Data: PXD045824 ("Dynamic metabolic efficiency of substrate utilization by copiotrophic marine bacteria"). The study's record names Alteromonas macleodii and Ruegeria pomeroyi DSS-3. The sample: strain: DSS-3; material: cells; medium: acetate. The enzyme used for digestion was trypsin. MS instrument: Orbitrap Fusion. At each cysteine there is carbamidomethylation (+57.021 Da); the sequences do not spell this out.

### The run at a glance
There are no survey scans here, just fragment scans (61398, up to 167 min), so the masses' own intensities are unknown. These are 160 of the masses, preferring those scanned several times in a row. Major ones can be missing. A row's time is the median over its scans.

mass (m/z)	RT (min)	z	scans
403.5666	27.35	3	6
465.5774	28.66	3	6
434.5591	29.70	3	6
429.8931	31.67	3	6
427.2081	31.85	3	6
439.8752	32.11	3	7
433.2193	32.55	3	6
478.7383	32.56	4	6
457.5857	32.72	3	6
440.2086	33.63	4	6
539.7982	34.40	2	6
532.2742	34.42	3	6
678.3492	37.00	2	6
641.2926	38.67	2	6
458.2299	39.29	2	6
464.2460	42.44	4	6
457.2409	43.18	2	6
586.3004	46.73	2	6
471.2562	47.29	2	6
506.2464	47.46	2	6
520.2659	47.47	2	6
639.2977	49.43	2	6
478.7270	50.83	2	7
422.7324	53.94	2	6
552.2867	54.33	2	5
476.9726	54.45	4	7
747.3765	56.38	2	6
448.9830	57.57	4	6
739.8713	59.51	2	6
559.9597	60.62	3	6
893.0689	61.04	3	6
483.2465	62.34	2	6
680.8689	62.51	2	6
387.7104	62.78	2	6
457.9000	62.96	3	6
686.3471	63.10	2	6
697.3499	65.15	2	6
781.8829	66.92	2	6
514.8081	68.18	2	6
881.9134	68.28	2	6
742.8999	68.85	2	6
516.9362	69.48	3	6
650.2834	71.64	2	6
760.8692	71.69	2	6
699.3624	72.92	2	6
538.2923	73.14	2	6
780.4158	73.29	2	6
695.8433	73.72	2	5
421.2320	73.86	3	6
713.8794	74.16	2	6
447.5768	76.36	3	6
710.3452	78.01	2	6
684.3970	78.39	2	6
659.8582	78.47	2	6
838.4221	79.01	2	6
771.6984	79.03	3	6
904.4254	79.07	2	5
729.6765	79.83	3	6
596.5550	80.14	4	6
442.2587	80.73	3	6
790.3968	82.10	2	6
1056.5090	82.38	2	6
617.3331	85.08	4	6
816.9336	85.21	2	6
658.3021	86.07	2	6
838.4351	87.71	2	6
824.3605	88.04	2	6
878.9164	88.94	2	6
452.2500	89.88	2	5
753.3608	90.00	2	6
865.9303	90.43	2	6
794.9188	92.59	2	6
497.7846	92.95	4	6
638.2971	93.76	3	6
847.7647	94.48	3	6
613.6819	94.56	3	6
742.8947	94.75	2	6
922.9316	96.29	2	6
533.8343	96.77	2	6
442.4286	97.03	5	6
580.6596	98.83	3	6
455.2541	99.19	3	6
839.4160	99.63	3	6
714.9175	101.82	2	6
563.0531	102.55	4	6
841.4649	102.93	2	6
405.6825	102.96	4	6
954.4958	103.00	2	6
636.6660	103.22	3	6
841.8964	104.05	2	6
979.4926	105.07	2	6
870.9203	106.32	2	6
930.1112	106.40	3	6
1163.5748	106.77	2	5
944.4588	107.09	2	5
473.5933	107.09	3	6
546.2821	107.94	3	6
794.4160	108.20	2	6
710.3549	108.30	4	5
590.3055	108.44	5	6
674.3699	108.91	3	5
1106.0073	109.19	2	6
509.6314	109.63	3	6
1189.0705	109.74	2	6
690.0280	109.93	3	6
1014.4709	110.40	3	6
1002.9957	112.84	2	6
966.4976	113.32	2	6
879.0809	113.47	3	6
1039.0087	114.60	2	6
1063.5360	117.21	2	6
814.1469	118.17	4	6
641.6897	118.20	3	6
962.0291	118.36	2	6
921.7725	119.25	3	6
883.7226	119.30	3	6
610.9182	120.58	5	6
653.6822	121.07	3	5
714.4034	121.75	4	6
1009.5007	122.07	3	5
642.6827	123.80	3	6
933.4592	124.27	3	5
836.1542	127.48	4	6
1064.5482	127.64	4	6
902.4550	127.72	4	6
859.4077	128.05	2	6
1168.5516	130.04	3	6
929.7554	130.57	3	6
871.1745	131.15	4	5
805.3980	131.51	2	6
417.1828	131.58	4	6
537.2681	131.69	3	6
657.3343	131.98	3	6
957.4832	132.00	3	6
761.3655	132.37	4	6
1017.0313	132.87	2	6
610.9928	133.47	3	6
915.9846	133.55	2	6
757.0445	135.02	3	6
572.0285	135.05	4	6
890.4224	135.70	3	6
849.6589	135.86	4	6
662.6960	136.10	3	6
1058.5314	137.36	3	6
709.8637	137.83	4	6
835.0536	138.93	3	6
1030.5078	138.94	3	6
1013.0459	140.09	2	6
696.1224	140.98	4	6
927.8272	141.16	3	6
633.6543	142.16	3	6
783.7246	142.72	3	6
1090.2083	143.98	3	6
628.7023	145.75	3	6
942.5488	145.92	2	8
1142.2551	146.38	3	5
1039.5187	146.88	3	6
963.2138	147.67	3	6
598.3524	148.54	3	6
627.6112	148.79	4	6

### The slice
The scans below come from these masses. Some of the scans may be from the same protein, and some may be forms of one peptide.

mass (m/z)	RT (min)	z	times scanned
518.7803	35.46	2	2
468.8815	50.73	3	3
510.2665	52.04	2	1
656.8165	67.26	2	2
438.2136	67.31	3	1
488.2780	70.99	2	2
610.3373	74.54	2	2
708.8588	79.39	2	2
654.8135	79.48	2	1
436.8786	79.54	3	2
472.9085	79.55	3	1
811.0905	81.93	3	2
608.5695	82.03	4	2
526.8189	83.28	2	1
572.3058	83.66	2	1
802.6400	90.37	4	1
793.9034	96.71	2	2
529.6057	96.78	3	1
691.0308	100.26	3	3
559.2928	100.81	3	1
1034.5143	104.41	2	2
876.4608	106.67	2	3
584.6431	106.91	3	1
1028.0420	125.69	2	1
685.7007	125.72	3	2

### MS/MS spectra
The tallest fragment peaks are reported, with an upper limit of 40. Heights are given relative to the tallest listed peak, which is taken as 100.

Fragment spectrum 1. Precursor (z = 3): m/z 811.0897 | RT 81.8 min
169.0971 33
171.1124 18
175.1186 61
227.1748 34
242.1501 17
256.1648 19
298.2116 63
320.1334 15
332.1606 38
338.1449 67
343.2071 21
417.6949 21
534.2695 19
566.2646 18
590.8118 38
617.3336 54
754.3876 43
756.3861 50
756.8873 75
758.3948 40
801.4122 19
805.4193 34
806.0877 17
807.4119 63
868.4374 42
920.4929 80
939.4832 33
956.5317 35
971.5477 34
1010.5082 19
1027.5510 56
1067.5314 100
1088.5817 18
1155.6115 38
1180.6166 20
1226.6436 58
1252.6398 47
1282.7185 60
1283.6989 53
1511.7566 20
Explained peaks: y1 (175.1186), y6 (617.3336), y7 (754.3876), y8 (868.4374), y9 (939.4832), y10 (1010.5082), y11 (1067.5314), y11++ (534.2695), y12 (1180.6166), y12++ (590.8118), y15 (1511.7566), y15++ (756.3861), b5 (566.2646), b7 (807.4119), b8 (920.4929), b10 (1088.5817), b2-H2O (169.0971), precursor-NH3+++ (805.4193), int. LG (171.1124), int. LI (227.1748), int. QL (242.1501), int. PAY (332.1606), y15++ isotope (756.8873)
Sequence: VSQNHQLIPAYLGAANHGNGLTR [confident, 99%]
From: Elongation factor G (SPO3533, Q5LMN0)

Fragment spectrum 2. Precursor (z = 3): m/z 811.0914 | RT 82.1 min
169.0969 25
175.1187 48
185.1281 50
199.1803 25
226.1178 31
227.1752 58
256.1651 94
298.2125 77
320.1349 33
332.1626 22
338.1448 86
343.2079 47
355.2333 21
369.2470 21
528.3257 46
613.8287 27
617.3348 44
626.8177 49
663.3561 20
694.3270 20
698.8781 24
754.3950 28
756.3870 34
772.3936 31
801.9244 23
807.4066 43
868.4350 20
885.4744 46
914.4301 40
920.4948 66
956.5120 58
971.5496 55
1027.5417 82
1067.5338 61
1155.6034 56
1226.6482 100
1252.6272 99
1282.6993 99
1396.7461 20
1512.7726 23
The same precursor as scan 1 and at about the same time. Recurring here: scan 1's b7, b8, y1, y6, y7, y8, y11 and y15++.
Explained peaks: y1 (175.1187), y6 (617.3348), y7 (754.3950), y8 (868.4350), y11 (1067.5338), y15++ (756.3870), b6 (694.3270), b7 (807.4066), b8 (920.4948), b2-H2O (169.0969), int. PAY (332.1626), int. QLI (355.2333)
Sequence: VSQNHQLIPAYLGAANHGNGLTR [fairly confident, 90%]
From: Elongation factor G (SPO3533, Q5LMN0)

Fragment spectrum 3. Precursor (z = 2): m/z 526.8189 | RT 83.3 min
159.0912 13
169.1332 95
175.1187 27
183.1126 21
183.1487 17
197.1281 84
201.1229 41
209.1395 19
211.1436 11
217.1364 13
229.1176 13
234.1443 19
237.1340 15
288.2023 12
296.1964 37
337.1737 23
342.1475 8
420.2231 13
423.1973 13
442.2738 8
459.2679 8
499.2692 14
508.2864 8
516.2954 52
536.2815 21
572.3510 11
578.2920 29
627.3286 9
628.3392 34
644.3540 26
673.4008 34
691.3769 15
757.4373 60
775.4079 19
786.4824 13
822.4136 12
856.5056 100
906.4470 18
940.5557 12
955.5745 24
Explained peaks: y1 (175.1187), y4 (516.2954), y5 (644.3540), y6 (757.4373), y7 (856.5056), y8 (955.5745), b2 (197.1281), b3 (296.1964), y4-NH3 (499.2692), y5-NH3 (627.3286), a2 (169.1332), int. PI-CO (183.1487), int. PI (211.1436)
Sequence: PVVLQPIMR [confident, 99%]
From: Elongation factor G (SPO3533, Q5LMN0)

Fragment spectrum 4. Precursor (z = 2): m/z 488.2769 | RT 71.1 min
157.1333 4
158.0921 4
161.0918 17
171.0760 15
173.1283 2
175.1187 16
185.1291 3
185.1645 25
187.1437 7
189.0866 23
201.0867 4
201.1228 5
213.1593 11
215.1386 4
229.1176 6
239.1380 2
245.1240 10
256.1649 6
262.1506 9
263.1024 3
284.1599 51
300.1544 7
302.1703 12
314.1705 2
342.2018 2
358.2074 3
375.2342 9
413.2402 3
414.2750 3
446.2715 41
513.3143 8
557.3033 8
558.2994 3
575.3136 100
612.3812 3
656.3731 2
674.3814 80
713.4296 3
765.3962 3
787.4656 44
Explained peaks: y1 (175.1187), y2 (262.1506), y3 (375.2342), y4 (446.2715), y5 (575.3136), y6 (674.3814), y7 (787.4656), b2 (189.0866), b3 (302.1703), y1-NH3 (158.0921), y2-NH3 (245.1240), y3-NH3 (358.2074), y5-H2O (557.3033), y6-H2O (656.3731), b2-H2O (171.0760), b3-H2O (284.1599), a2 (161.0918), int. AI-CO (157.1333), int. IS-CO (173.1283), int. AI (185.1291), int. LV-CO (185.1645), int. TL-CO (187.1437), int. EA (201.0867), int. IS (201.1228), int. LV (213.1593), int. TL (215.1386), int. VE (229.1176), int. VEA (300.1544), int. EAI (314.1705), int. LVE (342.2018), int. LVEA (413.2402)
Sequence: STLVEAISR [confident, 99%]
From: Elongation factor G (SPO3533, Q5LMN0)

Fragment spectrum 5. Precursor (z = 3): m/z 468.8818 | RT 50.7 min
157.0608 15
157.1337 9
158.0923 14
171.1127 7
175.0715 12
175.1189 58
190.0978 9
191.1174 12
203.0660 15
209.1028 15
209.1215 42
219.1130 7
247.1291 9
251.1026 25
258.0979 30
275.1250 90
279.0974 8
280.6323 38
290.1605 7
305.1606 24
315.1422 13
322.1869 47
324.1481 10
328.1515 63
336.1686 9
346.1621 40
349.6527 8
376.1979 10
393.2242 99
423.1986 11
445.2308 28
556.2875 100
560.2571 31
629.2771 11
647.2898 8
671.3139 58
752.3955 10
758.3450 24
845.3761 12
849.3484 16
Explained peaks: y1 (175.1189), y2 (322.1869), y3 (393.2242), y4 (556.2875), y5 (671.3139), y6 (758.3450), y7 (845.3761), b2 (275.1250), b3 (346.1621), b4 (445.2308), b5 (560.2571), b5++ (280.6323), b6 (647.2898), b6++ (324.1481), b8 (849.3484), y1-NH3 (158.0923), y2-NH3 (305.1606), y3-NH3 (376.1979), b3-H2O (328.1515), b6-H2O (629.2771), b6-H2O++ (315.1422), a2 (247.1291), int. SS-H2O (157.0608), int. AV (171.1127), int. SS (175.0715), int. AF-CO (191.1174), int. DS (203.0660), int. HA (209.1028), int. AF (219.1130), int. DY-CO (251.1026), int. DY (279.0974), int. HAVD (423.1986)
Sequence: HHAVDSSDYAFR [confident, 99%]
From: Elongation factor G (SPO3533, Q5LMN0)

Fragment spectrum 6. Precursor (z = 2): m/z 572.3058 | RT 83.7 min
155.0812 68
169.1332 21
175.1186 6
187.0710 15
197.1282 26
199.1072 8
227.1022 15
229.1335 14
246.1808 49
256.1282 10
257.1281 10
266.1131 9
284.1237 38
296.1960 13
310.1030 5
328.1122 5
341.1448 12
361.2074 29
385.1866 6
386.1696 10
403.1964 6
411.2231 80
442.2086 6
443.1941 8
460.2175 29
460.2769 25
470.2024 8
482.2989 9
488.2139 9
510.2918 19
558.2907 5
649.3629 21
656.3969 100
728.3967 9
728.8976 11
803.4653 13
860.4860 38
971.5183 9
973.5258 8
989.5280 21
Explained peaks: y2 (246.1808), y3 (361.2074), y4 (460.2769), y6 (656.3969), y7 (803.4653), y8 (860.4860), y9 (989.5280), b2 (155.0812), b3 (284.1237), b4 (341.1448), b5 (488.2139), y9-H2O (971.5183), b3-H2O (266.1131), b5-H2O (470.2024), a3 (256.1282), a5 (460.2175), int. PV-CO (169.1332), int. EG (187.0710), int. PV (197.1282), int. PE-CO (199.1072), int. PE (227.1022), int. PVV (296.1960), int. PVVD (411.2231), int. PVVDV (510.2918)
Sequence: GPEGFPVVDVK [confident, 99%]
From: Elongation factor G (SPO3533, Q5LMN0)

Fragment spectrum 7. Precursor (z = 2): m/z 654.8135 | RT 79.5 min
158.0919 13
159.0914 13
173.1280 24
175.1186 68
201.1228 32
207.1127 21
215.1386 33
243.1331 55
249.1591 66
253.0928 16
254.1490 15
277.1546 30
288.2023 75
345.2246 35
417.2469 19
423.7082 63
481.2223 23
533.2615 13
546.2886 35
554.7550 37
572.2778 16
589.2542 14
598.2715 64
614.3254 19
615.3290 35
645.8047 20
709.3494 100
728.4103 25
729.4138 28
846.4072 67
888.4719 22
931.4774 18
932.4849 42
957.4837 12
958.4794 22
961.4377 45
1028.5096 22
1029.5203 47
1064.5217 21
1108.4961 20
Explained peaks: y1 (175.1186), y2 (288.2023), y3 (417.2469), y4 (546.2886), y5 (709.3494), y6 (846.4072), y6++ (423.7082), y7 (961.4377), y7++ (481.2223), y8 (1108.4961), y8++ (554.7550), y9++ (598.2715), b2 (201.1228), y1-NH3 (158.0919), a2 (173.1280), precursor-H2O++ (645.8047), int. EL-CO (215.1386), int. EL (243.1331), int. DH (253.0928)
Sequence: LSFDHYEELR [confident, 99%]
From: Elongation factor G (SPO3533, Q5LMN0)

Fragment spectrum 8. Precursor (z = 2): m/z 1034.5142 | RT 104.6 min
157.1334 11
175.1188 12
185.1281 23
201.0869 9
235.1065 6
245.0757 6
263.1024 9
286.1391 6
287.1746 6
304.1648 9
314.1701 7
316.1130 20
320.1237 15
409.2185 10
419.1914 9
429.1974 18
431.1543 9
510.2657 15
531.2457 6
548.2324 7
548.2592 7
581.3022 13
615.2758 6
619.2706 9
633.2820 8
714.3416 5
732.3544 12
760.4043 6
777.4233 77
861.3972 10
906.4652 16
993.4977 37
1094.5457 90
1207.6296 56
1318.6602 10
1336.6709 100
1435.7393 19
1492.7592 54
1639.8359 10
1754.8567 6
Explained peaks: y1 (175.1188), y3 (409.2185), y4 (510.2657), y5 (581.3022), y7 (777.4233), y8 (906.4652), y9 (993.4977), y10 (1094.5457), y11 (1207.6296), y12 (1336.6709), y13 (1435.7393), y14 (1492.7592), y15 (1639.8359), y16 (1754.8567), b2 (185.1281), b3 (314.1701), b4 (429.1974), b6 (633.2820), b7 (732.3544), b8 (861.3972), y7-NH3 (760.4043), y12-H2O (1318.6602), b6-H2O (615.2758), b7-H2O (714.3416), a2 (157.1334), int. AE (201.0869), int. AY (235.1065), int. ED (245.0757), int. DF (263.1024), int. GVE (286.1391), int. FGV (304.1648), int. AED (316.1130), int. DFG (320.1237), int. DFGV (419.1914)
Sequence: LAEDFGVEITSEPVATAYR [confident, 99%]
From: Elongation factor G (SPO3533, Q5LMN0)

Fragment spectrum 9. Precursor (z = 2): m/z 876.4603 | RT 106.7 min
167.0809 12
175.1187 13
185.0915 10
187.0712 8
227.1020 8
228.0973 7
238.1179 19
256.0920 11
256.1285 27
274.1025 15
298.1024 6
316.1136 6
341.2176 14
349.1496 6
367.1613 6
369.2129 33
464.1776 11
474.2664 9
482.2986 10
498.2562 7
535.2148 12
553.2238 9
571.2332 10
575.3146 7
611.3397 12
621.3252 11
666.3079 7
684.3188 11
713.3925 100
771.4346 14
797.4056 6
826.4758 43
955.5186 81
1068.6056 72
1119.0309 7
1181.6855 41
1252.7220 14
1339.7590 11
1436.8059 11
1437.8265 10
Explained peaks: y1 (175.1187), y4 (474.2664), y7 (713.3925), y8 (826.4758), y9 (955.5186), y10 (1068.6056), y11 (1181.6855), y12 (1252.7220), y13 (1339.7590), y14 (1436.8059), b2 (187.0712), b3 (316.1136), b6 (571.2332), b7 (684.3188), b8 (797.4056), b3-H2O (298.1024), b6-H2O (553.2238), b7-H2O (666.3079), int. PS-H2O (167.0809), int. PS (185.0915), int. EP (227.1020), int. PSA-H2O (238.1179), int. PSA (256.1285), int. PSAL (369.2129), int. PSALI (482.2986), int. PSALIE (611.3397)
Sequence: EGEPSALIELPAAAVER [confident, 99%]
From: Elongation factor G (SPO3533, Q5LMN0)

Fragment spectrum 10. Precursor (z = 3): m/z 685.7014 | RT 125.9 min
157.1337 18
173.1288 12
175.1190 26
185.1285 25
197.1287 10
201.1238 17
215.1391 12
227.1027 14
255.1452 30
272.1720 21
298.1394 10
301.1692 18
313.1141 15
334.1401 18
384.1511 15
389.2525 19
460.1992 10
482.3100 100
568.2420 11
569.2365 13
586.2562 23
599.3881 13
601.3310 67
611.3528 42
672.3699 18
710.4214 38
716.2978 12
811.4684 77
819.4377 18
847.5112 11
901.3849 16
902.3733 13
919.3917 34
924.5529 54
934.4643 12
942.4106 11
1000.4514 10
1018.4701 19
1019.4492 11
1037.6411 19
Explained peaks: y1 (175.1190), y2 (272.1720), y4 (482.3100), y5 (611.3528), y6 (710.4214), y7 (811.4684), y8 (924.5529), y9 (1037.6411), b7 (586.2562), b10 (919.3917), b11 (1018.4701), y2-NH3 (255.1452), b4-NH3 (313.1141), b5-NH3 (384.1511), b7-NH3 (569.2365), b8-NH3 (716.2978), b10-H2O (901.3849), b10-NH3 (902.3733), b11-H2O (1000.4514), int. TV-CO (173.1288), int. LT-H2O (197.1287), int. TV (201.1238), int. LT (215.1391), int. EP (227.1027), int. FAD (334.1401)
Sequence: QSGGAGQFADVLLTVEPLPR [confident, 99%]
From: Elongation factor G (SPO3533, Q5LMN0)

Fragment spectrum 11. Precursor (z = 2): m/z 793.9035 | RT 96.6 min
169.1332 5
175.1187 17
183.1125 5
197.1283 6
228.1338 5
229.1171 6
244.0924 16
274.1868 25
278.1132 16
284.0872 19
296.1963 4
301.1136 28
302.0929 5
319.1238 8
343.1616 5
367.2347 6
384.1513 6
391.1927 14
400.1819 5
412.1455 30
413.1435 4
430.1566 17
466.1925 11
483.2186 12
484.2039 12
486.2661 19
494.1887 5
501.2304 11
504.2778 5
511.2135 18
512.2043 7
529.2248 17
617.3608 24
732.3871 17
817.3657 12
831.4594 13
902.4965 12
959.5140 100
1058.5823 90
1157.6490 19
Explained peaks: y1 (175.1187), y3 (391.1927), y4 (504.2778), y5 (617.3608), y6 (732.3871), y7 (831.4594), y8 (902.4965), y9 (959.5140), y10 (1058.5823), y11 (1157.6490), b4 (430.1566), b5 (529.2248), y4-H2O (486.2661), b3-H2O (284.0872), b4-H2O (412.1455), b5-H2O (511.2135), a5 (501.2304), int. QV (228.1338), int. DL (229.1171), int. DQ (244.0924), int. GDQ (301.1136), int. DQV (343.1616), int. GDQV (400.1819)
Sequence: EGDQVVGAVDLISER [confident, 99%]
From: Elongation factor G (SPO3533, Q5LMN0)

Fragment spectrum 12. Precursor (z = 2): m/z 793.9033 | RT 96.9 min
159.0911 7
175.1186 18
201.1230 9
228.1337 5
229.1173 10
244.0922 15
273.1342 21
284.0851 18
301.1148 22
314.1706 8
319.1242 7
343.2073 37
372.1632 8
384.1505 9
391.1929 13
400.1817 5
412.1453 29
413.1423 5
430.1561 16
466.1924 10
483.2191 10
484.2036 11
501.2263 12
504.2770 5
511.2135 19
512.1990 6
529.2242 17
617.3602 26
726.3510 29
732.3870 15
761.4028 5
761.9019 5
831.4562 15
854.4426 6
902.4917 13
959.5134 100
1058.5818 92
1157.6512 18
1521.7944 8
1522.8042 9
The same precursor as scan 11 and at about the same time. Shared peaks include that scan's y4, y5, y6, y7, y8, y9, y10 and y11.
Explained peaks: y1 (175.1186), y3 (391.1929), y4 (504.2770), y5 (617.3602), y6 (732.3870), y7 (831.4562), y8 (902.4917), y9 (959.5134), y10 (1058.5818), y11 (1157.6512), b4 (430.1561), b5 (529.2242), b3-H2O (284.0851), b4-H2O (412.1453), b5-H2O (511.2135), b5-NH3 (512.1990), a5 (501.2263), int. IS (201.1230), int. QV (228.1337), int. DL (229.1173), int. DQ (244.0922), int. GDQ (301.1148), int. GDQV (400.1817)
Sequence: EGDQVVGAVDLISER [confident, 99%]
From: Elongation factor G (SPO3533, Q5LMN0)
Likely also present: NWAELIKPTQLEVKPGNDPAR, 3+, precursor 792.76. Ions: y3 (343.2073), b3 (372.1632), y7 (726.3510), y8 (854.4426), y14 (1521.7944)

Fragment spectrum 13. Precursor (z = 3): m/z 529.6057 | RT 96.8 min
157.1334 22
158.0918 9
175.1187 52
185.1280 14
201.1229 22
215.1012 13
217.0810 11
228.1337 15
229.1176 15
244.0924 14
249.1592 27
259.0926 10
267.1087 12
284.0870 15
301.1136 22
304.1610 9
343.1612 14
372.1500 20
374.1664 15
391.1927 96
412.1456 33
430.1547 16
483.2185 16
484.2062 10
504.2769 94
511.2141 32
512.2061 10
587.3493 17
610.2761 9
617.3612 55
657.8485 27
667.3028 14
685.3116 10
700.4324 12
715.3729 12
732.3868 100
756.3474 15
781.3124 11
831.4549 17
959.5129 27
Same neutral mass as scan 11, in a different charge state and at about the same time. Recurring here: scan 11's b4, y1, y3, y4, y5, y6, y7 and y9.
Explained peaks: y1 (175.1187), y2 (304.1610), y3 (391.1927), y4 (504.2769), y5 (617.3612), y6 (732.3868), y7 (831.4549), y9 (959.5129), b4 (430.1547), b7 (685.3116), b8 (756.3474), y1-NH3 (158.0918), y3-NH3 (374.1664), b3-H2O (284.0870), b4-H2O (412.1456), b5-H2O (511.2141), b6-H2O (610.2761), b7-H2O (667.3028), int. IS (201.1229), int. VD (215.1012), int. SE (217.0810), int. QV (228.1337), int. DL (229.1176), int. DQ (244.0924), int. GDQ (301.1136), int. DQV (343.1612)
Sequence: EGDQVVGAVDLISER [confident, 99%]
From: Elongation factor G (SPO3533, Q5LMN0)

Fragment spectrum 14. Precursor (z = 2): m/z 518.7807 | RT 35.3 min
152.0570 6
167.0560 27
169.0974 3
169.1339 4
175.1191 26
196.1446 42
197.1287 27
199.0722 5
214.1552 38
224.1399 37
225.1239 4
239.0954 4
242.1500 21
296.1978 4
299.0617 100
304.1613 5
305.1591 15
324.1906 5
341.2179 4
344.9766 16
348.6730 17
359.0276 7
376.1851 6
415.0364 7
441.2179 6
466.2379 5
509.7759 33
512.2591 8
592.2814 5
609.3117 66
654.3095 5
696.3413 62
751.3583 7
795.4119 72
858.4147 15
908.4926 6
Explained peaks: y1 (175.1191), y2 (304.1613), y3 (441.2179), y4 (512.2591), y5 (609.3117), y5++ (305.1591), y6 (696.3413), y6++ (348.6730), y7 (795.4119), y8 (908.4926), b2 (242.1500), b3 (341.2179), y5-NH3 (592.2814), b2-H2O (224.1399), b2-NH3 (225.1239), b3-NH3 (324.1906), a2 (214.1552), precursor-H2O++ (509.7759), int. PA (169.0974)
Sequence: QLVSPAHER [confident, 99%]
From: Elongation factor G (SPO3533, Q5LMN0)

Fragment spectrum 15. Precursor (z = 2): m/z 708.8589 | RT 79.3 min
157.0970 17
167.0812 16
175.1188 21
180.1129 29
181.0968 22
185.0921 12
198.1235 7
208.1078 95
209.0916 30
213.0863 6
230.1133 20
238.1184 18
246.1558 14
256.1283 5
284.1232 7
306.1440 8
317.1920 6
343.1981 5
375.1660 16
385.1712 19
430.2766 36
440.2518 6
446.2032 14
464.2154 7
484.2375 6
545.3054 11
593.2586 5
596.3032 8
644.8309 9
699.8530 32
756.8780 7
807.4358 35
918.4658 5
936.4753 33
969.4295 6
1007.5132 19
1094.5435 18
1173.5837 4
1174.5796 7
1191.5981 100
Explained peaks: y1 (175.1188), y2 (246.1558), y3 (317.1920), y4 (430.2766), y5 (545.3054), y7 (807.4358), y8 (936.4753), y9 (1007.5132), y10 (1094.5435), y11 (1191.5981), y11++ (596.3032), y12++ (644.8309), y8-H2O (918.4658), y11-H2O (1173.5837), y11-NH3 (1174.5796), b2-H2O (208.1078), b2-NH3 (209.0916), b3-NH3 (306.1440), b5-NH3 (464.2154), b6-NH3 (593.2586), b9-H2O (969.4295), a2 (198.1235), precursor-H2O++ (699.8530), int. PS-CO (157.0970), int. PS-H2O (167.0812), int. PS (185.0921), int. PSA-H2O (238.1184), int. PSA (256.1283), int. PSAE (385.1712), int. PSAEV (484.2375)
Sequence: QPPSAEVYDLAAR [confident, 99%]
From: Elongation factor G (SPO3533, Q5LMN0)

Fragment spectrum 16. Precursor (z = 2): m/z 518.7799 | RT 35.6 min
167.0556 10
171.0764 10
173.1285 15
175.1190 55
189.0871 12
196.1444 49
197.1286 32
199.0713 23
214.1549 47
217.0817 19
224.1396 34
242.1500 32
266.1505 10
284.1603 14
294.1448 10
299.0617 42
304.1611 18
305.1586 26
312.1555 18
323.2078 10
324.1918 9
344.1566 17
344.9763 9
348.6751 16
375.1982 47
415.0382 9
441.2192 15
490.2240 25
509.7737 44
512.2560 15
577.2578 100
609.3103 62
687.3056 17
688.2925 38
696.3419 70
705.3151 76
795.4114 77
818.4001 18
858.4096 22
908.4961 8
Same precursor as scan 14 and at about the same time. Recurring here: that scan's y3, y4, y5, y5++, y6, y6++, y7 and y8.
Explained peaks: y1 (175.1190), y2 (304.1611), y3 (441.2192), y4 (512.2560), y5 (609.3103), y5++ (305.1586), y6 (696.3419), y6++ (348.6751), y7 (795.4114), y8 (908.4961), b2 (242.1500), b2-H2O (224.1396), b3-H2O (323.2078), b3-NH3 (324.1918), a2 (214.1549), precursor-H2O++ (509.7737), int. VSP-H2O (266.1505), int. VSP (284.1603)
Sequence: QLVSPAHER [confident, 99%]
From: Elongation factor G (SPO3533, Q5LMN0)
Likely also present: ESIQSDAER, 2+, precursor 517.74. Ions: b2 (217.0817), y3 (375.1982), y4 (490.2240), y5 (577.2578), y6 (705.3151), y7 (818.4001)

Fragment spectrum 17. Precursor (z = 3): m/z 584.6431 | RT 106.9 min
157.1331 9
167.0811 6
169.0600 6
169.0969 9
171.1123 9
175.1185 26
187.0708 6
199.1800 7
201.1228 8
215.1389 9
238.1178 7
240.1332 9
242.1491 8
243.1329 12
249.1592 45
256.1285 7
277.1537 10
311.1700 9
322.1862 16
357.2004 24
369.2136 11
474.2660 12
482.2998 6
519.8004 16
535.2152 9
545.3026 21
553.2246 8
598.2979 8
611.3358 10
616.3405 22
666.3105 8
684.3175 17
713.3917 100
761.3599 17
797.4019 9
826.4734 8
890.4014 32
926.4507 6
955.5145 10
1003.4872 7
Same neutral mass as scan 9, at another charge and at about the same time. The peaks in common include scan 9's b2, b7, b8, y1, y4, y7, y8 and y9.
Explained peaks: y1 (175.1185), y4 (474.2660), y5 (545.3026), y6 (616.3405), y7 (713.3917), y7++ (357.2004), y8 (826.4734), y9 (955.5145), b2 (187.0708), b7 (684.3175), b8 (797.4019), b9 (926.4507), b2-H2O (169.0600), b6-H2O (553.2246), b7-H2O (666.3105), int. PA (169.0969), int. AV (171.1123), int. IE-CO (215.1389), int. PSA-H2O (238.1178), int. PAA (240.1332), int. AAV (242.1491), int. IE (243.1329), int. PSA (256.1285), int. PAAA (311.1700), int. PSAL (369.2136), int. PSALI (482.2998), int. PSALIE (611.3358)
Sequence: EGEPSALIELPAAAVER [confident, 99%]
From: Elongation factor G (SPO3533, Q5LMN0)

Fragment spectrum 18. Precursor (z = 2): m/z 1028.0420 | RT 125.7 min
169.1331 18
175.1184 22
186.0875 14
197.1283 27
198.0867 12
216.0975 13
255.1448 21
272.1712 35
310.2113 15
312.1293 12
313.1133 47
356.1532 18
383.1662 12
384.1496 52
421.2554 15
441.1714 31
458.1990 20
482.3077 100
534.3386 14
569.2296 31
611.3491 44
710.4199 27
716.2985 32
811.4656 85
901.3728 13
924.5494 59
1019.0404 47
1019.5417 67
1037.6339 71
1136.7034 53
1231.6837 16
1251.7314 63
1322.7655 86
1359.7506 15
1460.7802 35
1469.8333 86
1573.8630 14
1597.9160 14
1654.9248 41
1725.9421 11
Same neutral mass as scan 10, at another charge and at about the same time. Recurring here: that scan's y1, y2, y4, y5, y6, y7, y8 and y9.
Explained peaks: y1 (175.1184), y2 (272.1712), y4 (482.3077), y5 (611.3491), y6 (710.4199), y7 (811.4656), y8 (924.5494), y9 (1037.6339), y10 (1136.7034), y11 (1251.7314), y12 (1322.7655), y13 (1469.8333), y15 (1654.9248), y16 (1725.9421), b2 (216.0975), b6 (458.1990), y2-NH3 (255.1448), b2-H2O (198.0867), b4-H2O (312.1293), b4-NH3 (313.1133), b5-H2O (383.1662), b5-NH3 (384.1496), b6-NH3 (441.1714), b7-NH3 (569.2296), b8-NH3 (716.2985), b10-H2O (901.3728), precursor-H2O++ (1019.0404), precursor-NH3++ (1019.5417), int. GQ (186.0875)
Sequence: QSGGAGQFADVLLTVEPLPR [confident, 99%]
From: Elongation factor G (SPO3533, Q5LMN0)

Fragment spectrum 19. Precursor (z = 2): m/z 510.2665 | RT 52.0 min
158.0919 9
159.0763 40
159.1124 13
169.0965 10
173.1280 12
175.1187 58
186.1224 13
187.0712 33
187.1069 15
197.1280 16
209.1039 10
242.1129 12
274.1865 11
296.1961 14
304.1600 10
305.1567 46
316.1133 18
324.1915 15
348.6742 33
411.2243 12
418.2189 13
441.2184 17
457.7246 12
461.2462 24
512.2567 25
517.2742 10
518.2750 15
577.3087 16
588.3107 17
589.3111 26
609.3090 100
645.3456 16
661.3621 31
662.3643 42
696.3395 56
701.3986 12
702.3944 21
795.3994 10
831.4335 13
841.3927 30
Compared with scan 16, this peptide measures about 17.03 Da lighter. The peaks in common include that scan's y2, y3, y4, y5, y5++, y6, y6++ and y7.
Explained peaks: y1 (175.1187), y2 (304.1600), y3 (441.2184), y4 (512.2567), y5 (609.3090), y5++ (305.1567), y6 (696.3395), y6++ (348.6742), y7 (795.3994), b3 (324.1915), b4 (411.2243), y1-NH3 (158.0919), a2 (197.1280), a3 (296.1961), int. VS-CO (159.1124), int. PA (169.0965), int. VS (187.1069), int. AH (209.1039)
Sequence: [-17.0265]-QLVSPAHER [confident, 99%]
From: Elongation factor G (SPO3533, Q5LMN0)

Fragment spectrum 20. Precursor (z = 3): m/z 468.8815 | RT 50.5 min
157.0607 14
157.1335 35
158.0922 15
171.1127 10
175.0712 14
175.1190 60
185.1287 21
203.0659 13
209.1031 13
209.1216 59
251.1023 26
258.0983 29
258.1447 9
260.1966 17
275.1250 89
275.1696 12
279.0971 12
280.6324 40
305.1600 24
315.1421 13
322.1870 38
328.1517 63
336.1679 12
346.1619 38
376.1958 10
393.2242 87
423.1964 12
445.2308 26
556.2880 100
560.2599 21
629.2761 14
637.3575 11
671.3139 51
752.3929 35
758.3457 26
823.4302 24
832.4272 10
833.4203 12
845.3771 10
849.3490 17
The same precursor as scan 5 and at about the same time. Recurring here: that scan's b8, y1, y2, y3, y4, y5, y6 and y7.
Explained peaks: y1 (175.1190), y2 (322.1870), y3 (393.2242), y4 (556.2880), y5 (671.3139), y6 (758.3457), y7 (845.3771), y7++ (423.1964), b2 (275.1250), b3 (346.1619), b4 (445.2308), b5 (560.2599), b5++ (280.6324), b8 (849.3490), y1-NH3 (158.0922), y2-NH3 (305.1600), y3-NH3 (376.1958), b3-H2O (328.1517), b6-H2O (629.2761), b6-H2O++ (315.1421), int. SS-H2O (157.0607), int. AV (171.1127), int. SS (175.0712), int. DS (203.0659), int. HA (209.1031), int. DY-CO (251.1023), int. DY (279.0971)
Sequence: HHAVDSSDYAFR [confident, 99%]
From: Elongation factor G (SPO3533, Q5LMN0)

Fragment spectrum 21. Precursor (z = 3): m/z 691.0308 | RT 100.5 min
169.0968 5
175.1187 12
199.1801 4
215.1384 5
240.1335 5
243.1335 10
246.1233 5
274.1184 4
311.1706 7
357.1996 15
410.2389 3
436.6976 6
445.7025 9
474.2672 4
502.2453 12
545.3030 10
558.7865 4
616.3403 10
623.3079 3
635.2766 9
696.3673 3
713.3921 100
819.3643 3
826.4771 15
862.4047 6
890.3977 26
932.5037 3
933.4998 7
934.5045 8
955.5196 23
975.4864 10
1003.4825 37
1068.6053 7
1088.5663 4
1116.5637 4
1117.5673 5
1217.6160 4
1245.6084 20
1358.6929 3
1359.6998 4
Compared with scan 17, the neutral mass is about 319.16 Da heavier. Shared peaks include scan 17's y1, y4, y5, y6, y7, y7++, y8 and y9. Moved by the same mass: that scan's b7 to 1003.4825 (b9 here), b8 to 1116.5637 (b10 here), b9 to 1245.6084 (b11 here).
Explained peaks: y1 (175.1187), y4 (474.2672), y5 (545.3030), y6 (616.3403), y7 (713.3921), y7++ (357.1996), y8 (826.4771), y9 (955.5196), y10 (1068.6053), b5 (635.2766), b7 (819.3643), b8 (890.3977), b8++ (445.7025), b9 (1003.4825), b9++ (502.2453), b10 (1116.5637), b10++ (558.7865), b11 (1245.6084), b11++ (623.3079), b12 (1358.6929), y7-NH3 (696.3673), b8-H2O++ (436.6976), a8 (862.4047), a9 (975.4864), a10 (1088.5663), a11 (1217.6160), int. PA (169.0968), int. IE-CO (215.1384), int. PAA (240.1335), int. IE (243.1335), int. PAAA (311.1706), int. PAAAV (410.2389), b10 isotope (1117.5673), b12 isotope (1359.6998)
Sequence: YREGEPSALIELPAAAVER [confident, 99%]
From: Elongation factor G (SPO3533, Q5LMN0)

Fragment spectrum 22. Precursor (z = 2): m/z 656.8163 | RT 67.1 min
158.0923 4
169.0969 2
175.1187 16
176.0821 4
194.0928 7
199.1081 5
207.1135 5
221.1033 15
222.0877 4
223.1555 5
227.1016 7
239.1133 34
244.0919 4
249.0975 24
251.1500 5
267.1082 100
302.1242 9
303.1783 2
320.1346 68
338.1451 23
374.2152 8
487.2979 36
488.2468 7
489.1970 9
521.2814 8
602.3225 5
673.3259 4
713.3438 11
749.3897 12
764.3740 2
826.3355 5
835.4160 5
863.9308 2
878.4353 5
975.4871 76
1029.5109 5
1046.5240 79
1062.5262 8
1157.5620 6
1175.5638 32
Explained peaks: y1 (175.1187), y3 (303.1783), y4 (374.2152), y5 (487.2979), y6 (602.3225), y7 (749.3897), y8 (878.4353), y9 (975.4871), y9++ (488.2468), y10 (1046.5240), y11 (1175.5638), b2 (267.1082), b3 (338.1451), b7 (826.3355), y1-NH3 (158.0923), y11-H2O (1157.5620), b2-H2O (249.0975), b3-H2O (320.1346), a2 (239.1133), int. AP (169.0969), int. PE-CO (199.1081), int. PE (227.1016), int. PEFD (489.1970)
Sequence: HEAPEFDIAAGR [confident, 99%]
From: Elongation factor G (SPO3533, Q5LMN0)

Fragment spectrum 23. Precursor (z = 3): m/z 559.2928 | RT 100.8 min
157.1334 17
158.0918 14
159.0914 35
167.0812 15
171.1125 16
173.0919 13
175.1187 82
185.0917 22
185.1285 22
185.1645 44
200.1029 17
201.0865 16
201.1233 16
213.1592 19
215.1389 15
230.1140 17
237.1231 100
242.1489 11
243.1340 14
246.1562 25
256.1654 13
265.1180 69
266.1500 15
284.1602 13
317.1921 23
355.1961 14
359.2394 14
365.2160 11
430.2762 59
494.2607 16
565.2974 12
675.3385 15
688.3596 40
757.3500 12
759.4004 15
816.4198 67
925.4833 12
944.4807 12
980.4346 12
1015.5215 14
Explained peaks: y1 (175.1187), y2 (246.1562), y3 (359.2394), y4 (430.2762), y6 (688.3596), y7 (759.4004), y8 (816.4198), y9 (944.4807), y10 (1015.5215), b2 (265.1180), y1-NH3 (158.0918), a2 (237.1231), int. AL-CO (157.1334), int. PS-H2O (167.0812), int. VA (171.1125), int. AE-CO (173.0919), int. PS (185.0917), int. AL (185.1285), int. AQ (200.1029), int. AE (201.0865), int. ALA (256.1654), int. PSV-H2O (266.1500), int. PSV (284.1602), int. PSVA (355.1961)
Sequence: TYIPSVAQGAEEALAR [confident, 99%]
From: Elongation factor G (SPO3533, Q5LMN0)

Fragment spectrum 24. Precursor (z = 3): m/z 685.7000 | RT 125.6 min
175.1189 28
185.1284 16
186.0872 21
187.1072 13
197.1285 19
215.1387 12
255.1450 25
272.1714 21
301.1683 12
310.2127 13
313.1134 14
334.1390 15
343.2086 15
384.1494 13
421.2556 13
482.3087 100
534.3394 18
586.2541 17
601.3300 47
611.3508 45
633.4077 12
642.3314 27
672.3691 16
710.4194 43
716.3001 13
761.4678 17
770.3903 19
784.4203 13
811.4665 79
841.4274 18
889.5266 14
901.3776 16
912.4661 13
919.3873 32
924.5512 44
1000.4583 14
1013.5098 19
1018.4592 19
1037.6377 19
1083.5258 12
The same precursor as scan 10 and at about the same time. The peaks in common include scan 10's y1, y2, y4, y5, y6, y7, y8 and y9.
Explained peaks: y1 (175.1189), y2 (272.1714), y4 (482.3087), y5 (611.3508), y6 (710.4194), y7 (811.4665), y8 (924.5512), y9 (1037.6377), b7 (586.2541), b10 (919.3873), b11 (1018.4592), y2-NH3 (255.1450), b4-NH3 (313.1134), b5-NH3 (384.1494), b8-NH3 (716.3001), b10-H2O (901.3776), int. GQ (186.0872), int. LT-H2O (197.1285), int. LT (215.1387), int. FAD (334.1390)
Sequence: QSGGAGQFADVLLTVEPLPR [confident, 99%]
From: Elongation factor G (SPO3533, Q5LMN0)
Likely also present: AGIDKAEVSETILGQVLTAAQGQNPAR, 4+, precursor 685.12. Ions: y3 (343.2086), y6 (642.3314), y7 (770.3903), b8 (784.4203), y8 (841.4274), y9 (912.4661), y10 (1013.5098)

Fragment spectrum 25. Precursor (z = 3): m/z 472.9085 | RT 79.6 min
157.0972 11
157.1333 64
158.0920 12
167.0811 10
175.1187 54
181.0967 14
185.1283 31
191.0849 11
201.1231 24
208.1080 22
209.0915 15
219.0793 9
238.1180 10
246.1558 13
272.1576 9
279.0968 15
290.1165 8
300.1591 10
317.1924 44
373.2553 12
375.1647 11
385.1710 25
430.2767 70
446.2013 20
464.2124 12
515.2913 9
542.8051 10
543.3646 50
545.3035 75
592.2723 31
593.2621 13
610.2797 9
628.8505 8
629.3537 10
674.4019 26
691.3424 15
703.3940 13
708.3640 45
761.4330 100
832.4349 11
The same neutral mass as scan 15, at another charge and at about the same time. Shared peaks include that scan's y1, y2, y3, y4 and y5.
Explained peaks: y1 (175.1187), y2 (246.1558), y3 (317.1924), y4 (430.2767), y5 (545.3035), y6 (708.3640), b6 (610.2797), y1-NH3 (158.0920), b2-H2O (208.1080), b2-NH3 (209.0915), b5-NH3 (464.2124), b6-H2O (592.2723), b7-H2O (691.3424), int. YD (279.0968), int. PSAE (385.1710)
Sequence: QPPSAEVYDLAAR [confident, 99%]
From: Elongation factor G (SPO3533, Q5LMN0)
Likely also present: ALSMAVVVR, 2+, precursor 473.28. Ions: b2 (185.1283), b3 (272.1576), y3 (373.2553), y5 (543.3646), y6 (674.4019), y7 (761.4330)

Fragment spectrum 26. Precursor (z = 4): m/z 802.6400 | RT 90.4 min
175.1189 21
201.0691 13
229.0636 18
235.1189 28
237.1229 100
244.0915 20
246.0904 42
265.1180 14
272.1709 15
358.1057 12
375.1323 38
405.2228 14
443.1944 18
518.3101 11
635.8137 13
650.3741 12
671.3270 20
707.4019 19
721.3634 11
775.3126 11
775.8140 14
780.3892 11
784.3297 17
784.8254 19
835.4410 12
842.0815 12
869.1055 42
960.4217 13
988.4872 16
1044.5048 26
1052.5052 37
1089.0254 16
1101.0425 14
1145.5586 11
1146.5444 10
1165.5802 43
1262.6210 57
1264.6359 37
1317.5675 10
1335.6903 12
Explained peaks: y1 (175.1189), y5 (650.3741), y6 (707.4019), y7 (835.4410), y9 (1052.5052), y10 (1165.5802), y12 (1335.6903), y20++ (1044.5048), y21++ (1101.0425), y25+++ (869.1055), b2 (246.0904), b3 (375.1323), b2-NH3 (229.0636), b3-NH3 (358.1057), int. NE (244.0915), int. PGLH (405.2228), int. PGLHL (518.3101)
Sequence: MNEIDPGLHLGVDEGTGHAVLGCQGPQHLR [fairly confident, 90%]
From: Elongation factor G (SPO3533, Q5LMN0)

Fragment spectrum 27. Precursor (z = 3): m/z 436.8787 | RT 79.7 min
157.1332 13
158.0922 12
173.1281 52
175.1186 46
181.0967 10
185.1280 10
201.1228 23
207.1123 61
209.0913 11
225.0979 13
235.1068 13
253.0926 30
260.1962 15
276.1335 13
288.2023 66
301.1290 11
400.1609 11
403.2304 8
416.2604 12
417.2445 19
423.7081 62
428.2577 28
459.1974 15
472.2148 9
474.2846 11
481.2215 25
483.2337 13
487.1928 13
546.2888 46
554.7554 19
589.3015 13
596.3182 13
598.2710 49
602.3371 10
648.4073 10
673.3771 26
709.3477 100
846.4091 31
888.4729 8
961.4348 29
The same neutral mass as scan 7, in a different charge state and at about the same time. The peaks in common include scan 7's y4, y5, y6, y6++, y7, y7++, y8++ and y9++.
Explained peaks: y1 (175.1186), y2 (288.2023), y3 (417.2445), y4 (546.2888), y5 (709.3477), y6 (846.4091), y6++ (423.7081), y7 (961.4348), y7++ (481.2215), y8++ (554.7554), y9++ (598.2710), b2 (201.1228), y1-NH3 (158.0922), y7-H2O++ (472.2148), a2 (173.1281), int. SF-CO (207.1123), int. DH-CO (225.0979), int. SF (235.1068), int. DH (253.0926), int. HY (301.1290), int. FDH (400.1609), int. SFDH (487.1928)
Sequence: LSFDHYEELR [confident, 99%]
From: Elongation factor G (SPO3533, Q5LMN0)

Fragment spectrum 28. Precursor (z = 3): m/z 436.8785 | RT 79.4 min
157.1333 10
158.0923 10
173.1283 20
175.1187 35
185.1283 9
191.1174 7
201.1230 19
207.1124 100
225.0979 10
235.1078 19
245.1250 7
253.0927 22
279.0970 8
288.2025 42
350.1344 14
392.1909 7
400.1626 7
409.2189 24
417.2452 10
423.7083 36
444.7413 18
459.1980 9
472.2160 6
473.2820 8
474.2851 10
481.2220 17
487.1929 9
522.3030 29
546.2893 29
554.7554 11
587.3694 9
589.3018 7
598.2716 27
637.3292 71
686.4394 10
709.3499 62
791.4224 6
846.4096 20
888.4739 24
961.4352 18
The same precursor as scan 27 and at about the same time. Recurring here: scan 27's y4, y5, y6, y6++, y7, y7++, y8++ and y9++.
Explained peaks: y1 (175.1187), y2 (288.2025), y3 (417.2452), y4 (546.2893), y5 (709.3499), y6 (846.4096), y6++ (423.7083), y7 (961.4352), y7++ (481.2220), y8++ (554.7554), y9++ (598.2716), b2 (201.1230), y1-NH3 (158.0923), y7-H2O++ (472.2160), a2 (173.1283), int. DH-CO (225.0979), int. DH (253.0927), int. FDH (400.1626), int. SFDH (487.1929)
Sequence: LSFDHYEELR [confident, 99%]
From: Elongation factor G (SPO3533, Q5LMN0)
Likely also present: AYDIFSR, 2+, precursor 436.22. Ions: b2 (235.1078), b3 (350.1344), y3 (409.2189), y4 (522.3030), y5 (637.3292)

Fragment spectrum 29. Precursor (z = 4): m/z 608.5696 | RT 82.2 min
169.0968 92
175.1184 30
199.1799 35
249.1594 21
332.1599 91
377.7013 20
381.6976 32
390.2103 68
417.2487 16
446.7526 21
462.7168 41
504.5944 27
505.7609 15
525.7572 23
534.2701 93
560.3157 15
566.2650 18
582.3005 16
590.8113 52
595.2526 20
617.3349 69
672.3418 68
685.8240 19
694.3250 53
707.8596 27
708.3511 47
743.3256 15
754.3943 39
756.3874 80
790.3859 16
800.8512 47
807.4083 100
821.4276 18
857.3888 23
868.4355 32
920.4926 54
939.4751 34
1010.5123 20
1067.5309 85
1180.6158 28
Same neutral mass as scan 1, at another charge and at about the same time. Recurring here: scan 1's y8, y9, y10, y11, y11++, y12, y12++ and y15++.
Explained peaks: y1 (175.1184), y5 (560.3157), y6 (617.3349), y7 (754.3943), y7++ (377.7013), y8 (868.4355), y9 (939.4751), y10 (1010.5123), y10++ (505.7609), y11 (1067.5309), y11++ (534.2701), y12 (1180.6158), y12++ (590.8113), y13++ (672.3418), y14++ (707.8596), y15++ (756.3874), y15+++ (504.5944), b5 (566.2650), b6 (694.3250), b7 (807.4083), b8 (920.4926), y11-NH3++ (525.7572), y12-NH3++ (582.3005), b2-H2O (169.0968), b7-NH3 (790.3859), int. PAY (332.1599)
Sequence: VSQNHQLIPAYLGAANHGNGLTR [confident, 99%]
From: Elongation factor G (SPO3533, Q5LMN0)

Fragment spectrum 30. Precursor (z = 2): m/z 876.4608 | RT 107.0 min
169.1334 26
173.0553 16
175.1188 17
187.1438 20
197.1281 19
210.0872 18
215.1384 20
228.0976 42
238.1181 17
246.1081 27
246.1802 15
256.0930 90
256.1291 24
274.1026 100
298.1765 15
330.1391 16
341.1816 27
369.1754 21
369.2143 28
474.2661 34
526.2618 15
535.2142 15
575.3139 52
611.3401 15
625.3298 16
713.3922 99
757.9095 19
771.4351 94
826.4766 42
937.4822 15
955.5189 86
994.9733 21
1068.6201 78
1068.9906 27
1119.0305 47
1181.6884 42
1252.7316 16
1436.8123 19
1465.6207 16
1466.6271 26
The same neutral mass as scan 17, in a different charge state and at about the same time. Shared peaks include that scan's y1, y4, y7, y8 and y9.
Explained peaks: y1 (175.1188), y4 (474.2661), y7 (713.3922), y8 (826.4766), y9 (955.5189), y11 (1181.6884), y12 (1252.7316), y14 (1436.8123), int. PSA-H2O (238.1181), int. PSA (256.1291), int. PSAL (369.2143), int. PSALIE (611.3401)
Sequence: EGEPSALIELPAAAVER [confident, 99%]
From: Elongation factor G (SPO3533, Q5LMN0)

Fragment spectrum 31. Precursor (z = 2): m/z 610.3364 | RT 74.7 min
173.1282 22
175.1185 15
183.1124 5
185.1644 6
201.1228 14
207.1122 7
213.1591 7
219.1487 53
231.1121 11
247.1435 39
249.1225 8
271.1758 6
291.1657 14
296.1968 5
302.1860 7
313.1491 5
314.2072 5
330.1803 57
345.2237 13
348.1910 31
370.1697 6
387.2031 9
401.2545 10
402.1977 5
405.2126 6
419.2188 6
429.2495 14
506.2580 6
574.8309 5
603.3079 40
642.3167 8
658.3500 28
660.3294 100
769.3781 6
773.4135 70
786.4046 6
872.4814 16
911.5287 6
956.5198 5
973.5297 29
Explained peaks: y3 (291.1657), y5 (506.2580), y6 (603.3079), y7 (660.3294), y8 (773.4135), y9 (872.4814), y10 (973.5297), b2 (247.1435), b3 (348.1910), y4-NH3 (402.1977), y7-H2O (642.3167), b3-H2O (330.1803), b4-H2O (429.2495), a2 (219.1487), int. TV-CO (173.1282), int. TV-H2O (183.1124), int. VL-CO (185.1644), int. TV (201.1228), int. VL (213.1591), int. FT-H2O (231.1121), int. FT (249.1225), int. TVL-H2O (296.1968), int. PSQ (313.1491), int. TVL (314.2072), int. GPSQ (370.1697)
Sequence: VFTVLGPSQSGK [confident, 99%]
From: Elongation factor G (SPO3533, Q5LMN0)
Likely also present: FNGLQPTDGLR, 2+, precursor 609.32. Ions: y1 (175.1185), y3 (345.2237), y6 (658.3500), y7 (786.4046), y9 (956.5198)

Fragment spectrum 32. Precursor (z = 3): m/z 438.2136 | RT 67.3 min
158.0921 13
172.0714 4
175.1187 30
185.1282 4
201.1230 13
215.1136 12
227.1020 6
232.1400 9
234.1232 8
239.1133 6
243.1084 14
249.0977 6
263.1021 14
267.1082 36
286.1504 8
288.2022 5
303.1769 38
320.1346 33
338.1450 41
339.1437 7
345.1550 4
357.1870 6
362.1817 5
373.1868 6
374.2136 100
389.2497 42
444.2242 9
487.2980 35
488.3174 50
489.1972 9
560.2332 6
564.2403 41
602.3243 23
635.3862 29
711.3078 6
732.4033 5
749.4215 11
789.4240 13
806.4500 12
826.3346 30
The same neutral mass as scan 22, at another charge and at about the same time. Recurring here: that scan's b2, b3, b7, y1, y3, y4, y5 and y6.
Explained peaks: y1 (175.1187), y2 (232.1400), y3 (303.1769), y4 (374.2136), y5 (487.2980), y6 (602.3243), b2 (267.1082), b3 (338.1450), b5 (564.2403), b6 (711.3078), b7 (826.3346), y1-NH3 (158.0921), y2-NH3 (215.1136), y3-NH3 (286.1504), y4-NH3 (357.1870), b2-H2O (249.0977), b3-H2O (320.1346), a2 (239.1133), int. IA (185.1282), int. PE (227.1020), int. FD (263.1021), int. PEFD (489.1972)
Sequence: HEAPEFDIAAGR [confident, 99%]
From: Elongation factor G (SPO3533, Q5LMN0)

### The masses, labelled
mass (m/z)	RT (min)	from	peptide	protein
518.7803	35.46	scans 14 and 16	QLVSPAHER	Elongation factor G (Q5LMN0)
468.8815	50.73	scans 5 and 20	HHAVDSSDYAFR	Elongation factor G (Q5LMN0)
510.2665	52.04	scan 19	[-17.0265]-QLVSPAHER	Elongation factor G (Q5LMN0)
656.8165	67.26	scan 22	HEAPEFDIAAGR	Elongation factor G (Q5LMN0)
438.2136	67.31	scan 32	HEAPEFDIAAGR	Elongation factor G (Q5LMN0)
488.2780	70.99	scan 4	STLVEAISR	Elongation factor G (Q5LMN0)
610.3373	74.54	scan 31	VFTVLGPSQSGK	Elongation factor G (Q5LMN0)
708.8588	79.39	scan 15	QPPSAEVYDLAAR	Elongation factor G (Q5LMN0)
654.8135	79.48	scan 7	LSFDHYEELR	Elongation factor G (Q5LMN0)
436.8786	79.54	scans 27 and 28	LSFDHYEELR	Elongation factor G (Q5LMN0)
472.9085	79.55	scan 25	QPPSAEVYDLAAR	Elongation factor G (Q5LMN0)
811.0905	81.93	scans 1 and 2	VSQNHQLIPAYLGAANHGNGLTR	Elongation factor G (Q5LMN0)
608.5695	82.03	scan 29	VSQNHQLIPAYLGAANHGNGLTR	Elongation factor G (Q5LMN0)
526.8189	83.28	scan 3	PVVLQPIMR	Elongation factor G (Q5LMN0)
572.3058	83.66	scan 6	GPEGFPVVDVK	Elongation factor G (Q5LMN0)
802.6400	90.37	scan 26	MNEIDPGLHLGVDEGTGHAVLGCQGPQHLR	Elongation factor G (Q5LMN0)
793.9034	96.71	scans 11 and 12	EGDQVVGAVDLISER	Elongation factor G (Q5LMN0)
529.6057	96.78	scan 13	EGDQVVGAVDLISER	Elongation factor G (Q5LMN0)
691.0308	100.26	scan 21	YREGEPSALIELPAAAVER	Elongation factor G (Q5LMN0)
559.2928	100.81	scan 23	TYIPSVAQGAEEALAR	Elongation factor G (Q5LMN0)
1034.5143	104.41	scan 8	LAEDFGVEITSEPVATAYR	Elongation factor G (Q5LMN0)
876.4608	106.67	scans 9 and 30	EGEPSALIELPAAAVER	Elongation factor G (Q5LMN0)
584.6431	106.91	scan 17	EGEPSALIELPAAAVER	Elongation factor G (Q5LMN0)
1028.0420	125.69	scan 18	QSGGAGQFADVLLTVEPLPR	Elongation factor G (Q5LMN0)
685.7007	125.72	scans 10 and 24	QSGGAGQFADVLLTVEPLPR	Elongation factor G (Q5LMN0)

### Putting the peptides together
- Scans 1, 2, 3, 4, 5, 6, 7, 8, 9, 10, 11, 12, 13, 14, 15, 16, 17, 18, 19, 20, 21, 22, 23, 24, 25, 26, 27, 28, 29, 30, 31 and 32: 17 peptides of Elongation factor G (SPO3533, Q5LMN0). These scans cover residues 29-49, 166-180, 184-202, 230-265, 272-283, 383-391, 403-432, 438-456, 472-491, 509-535, 543-554, 570-578 and 645-654 of its 668 residues.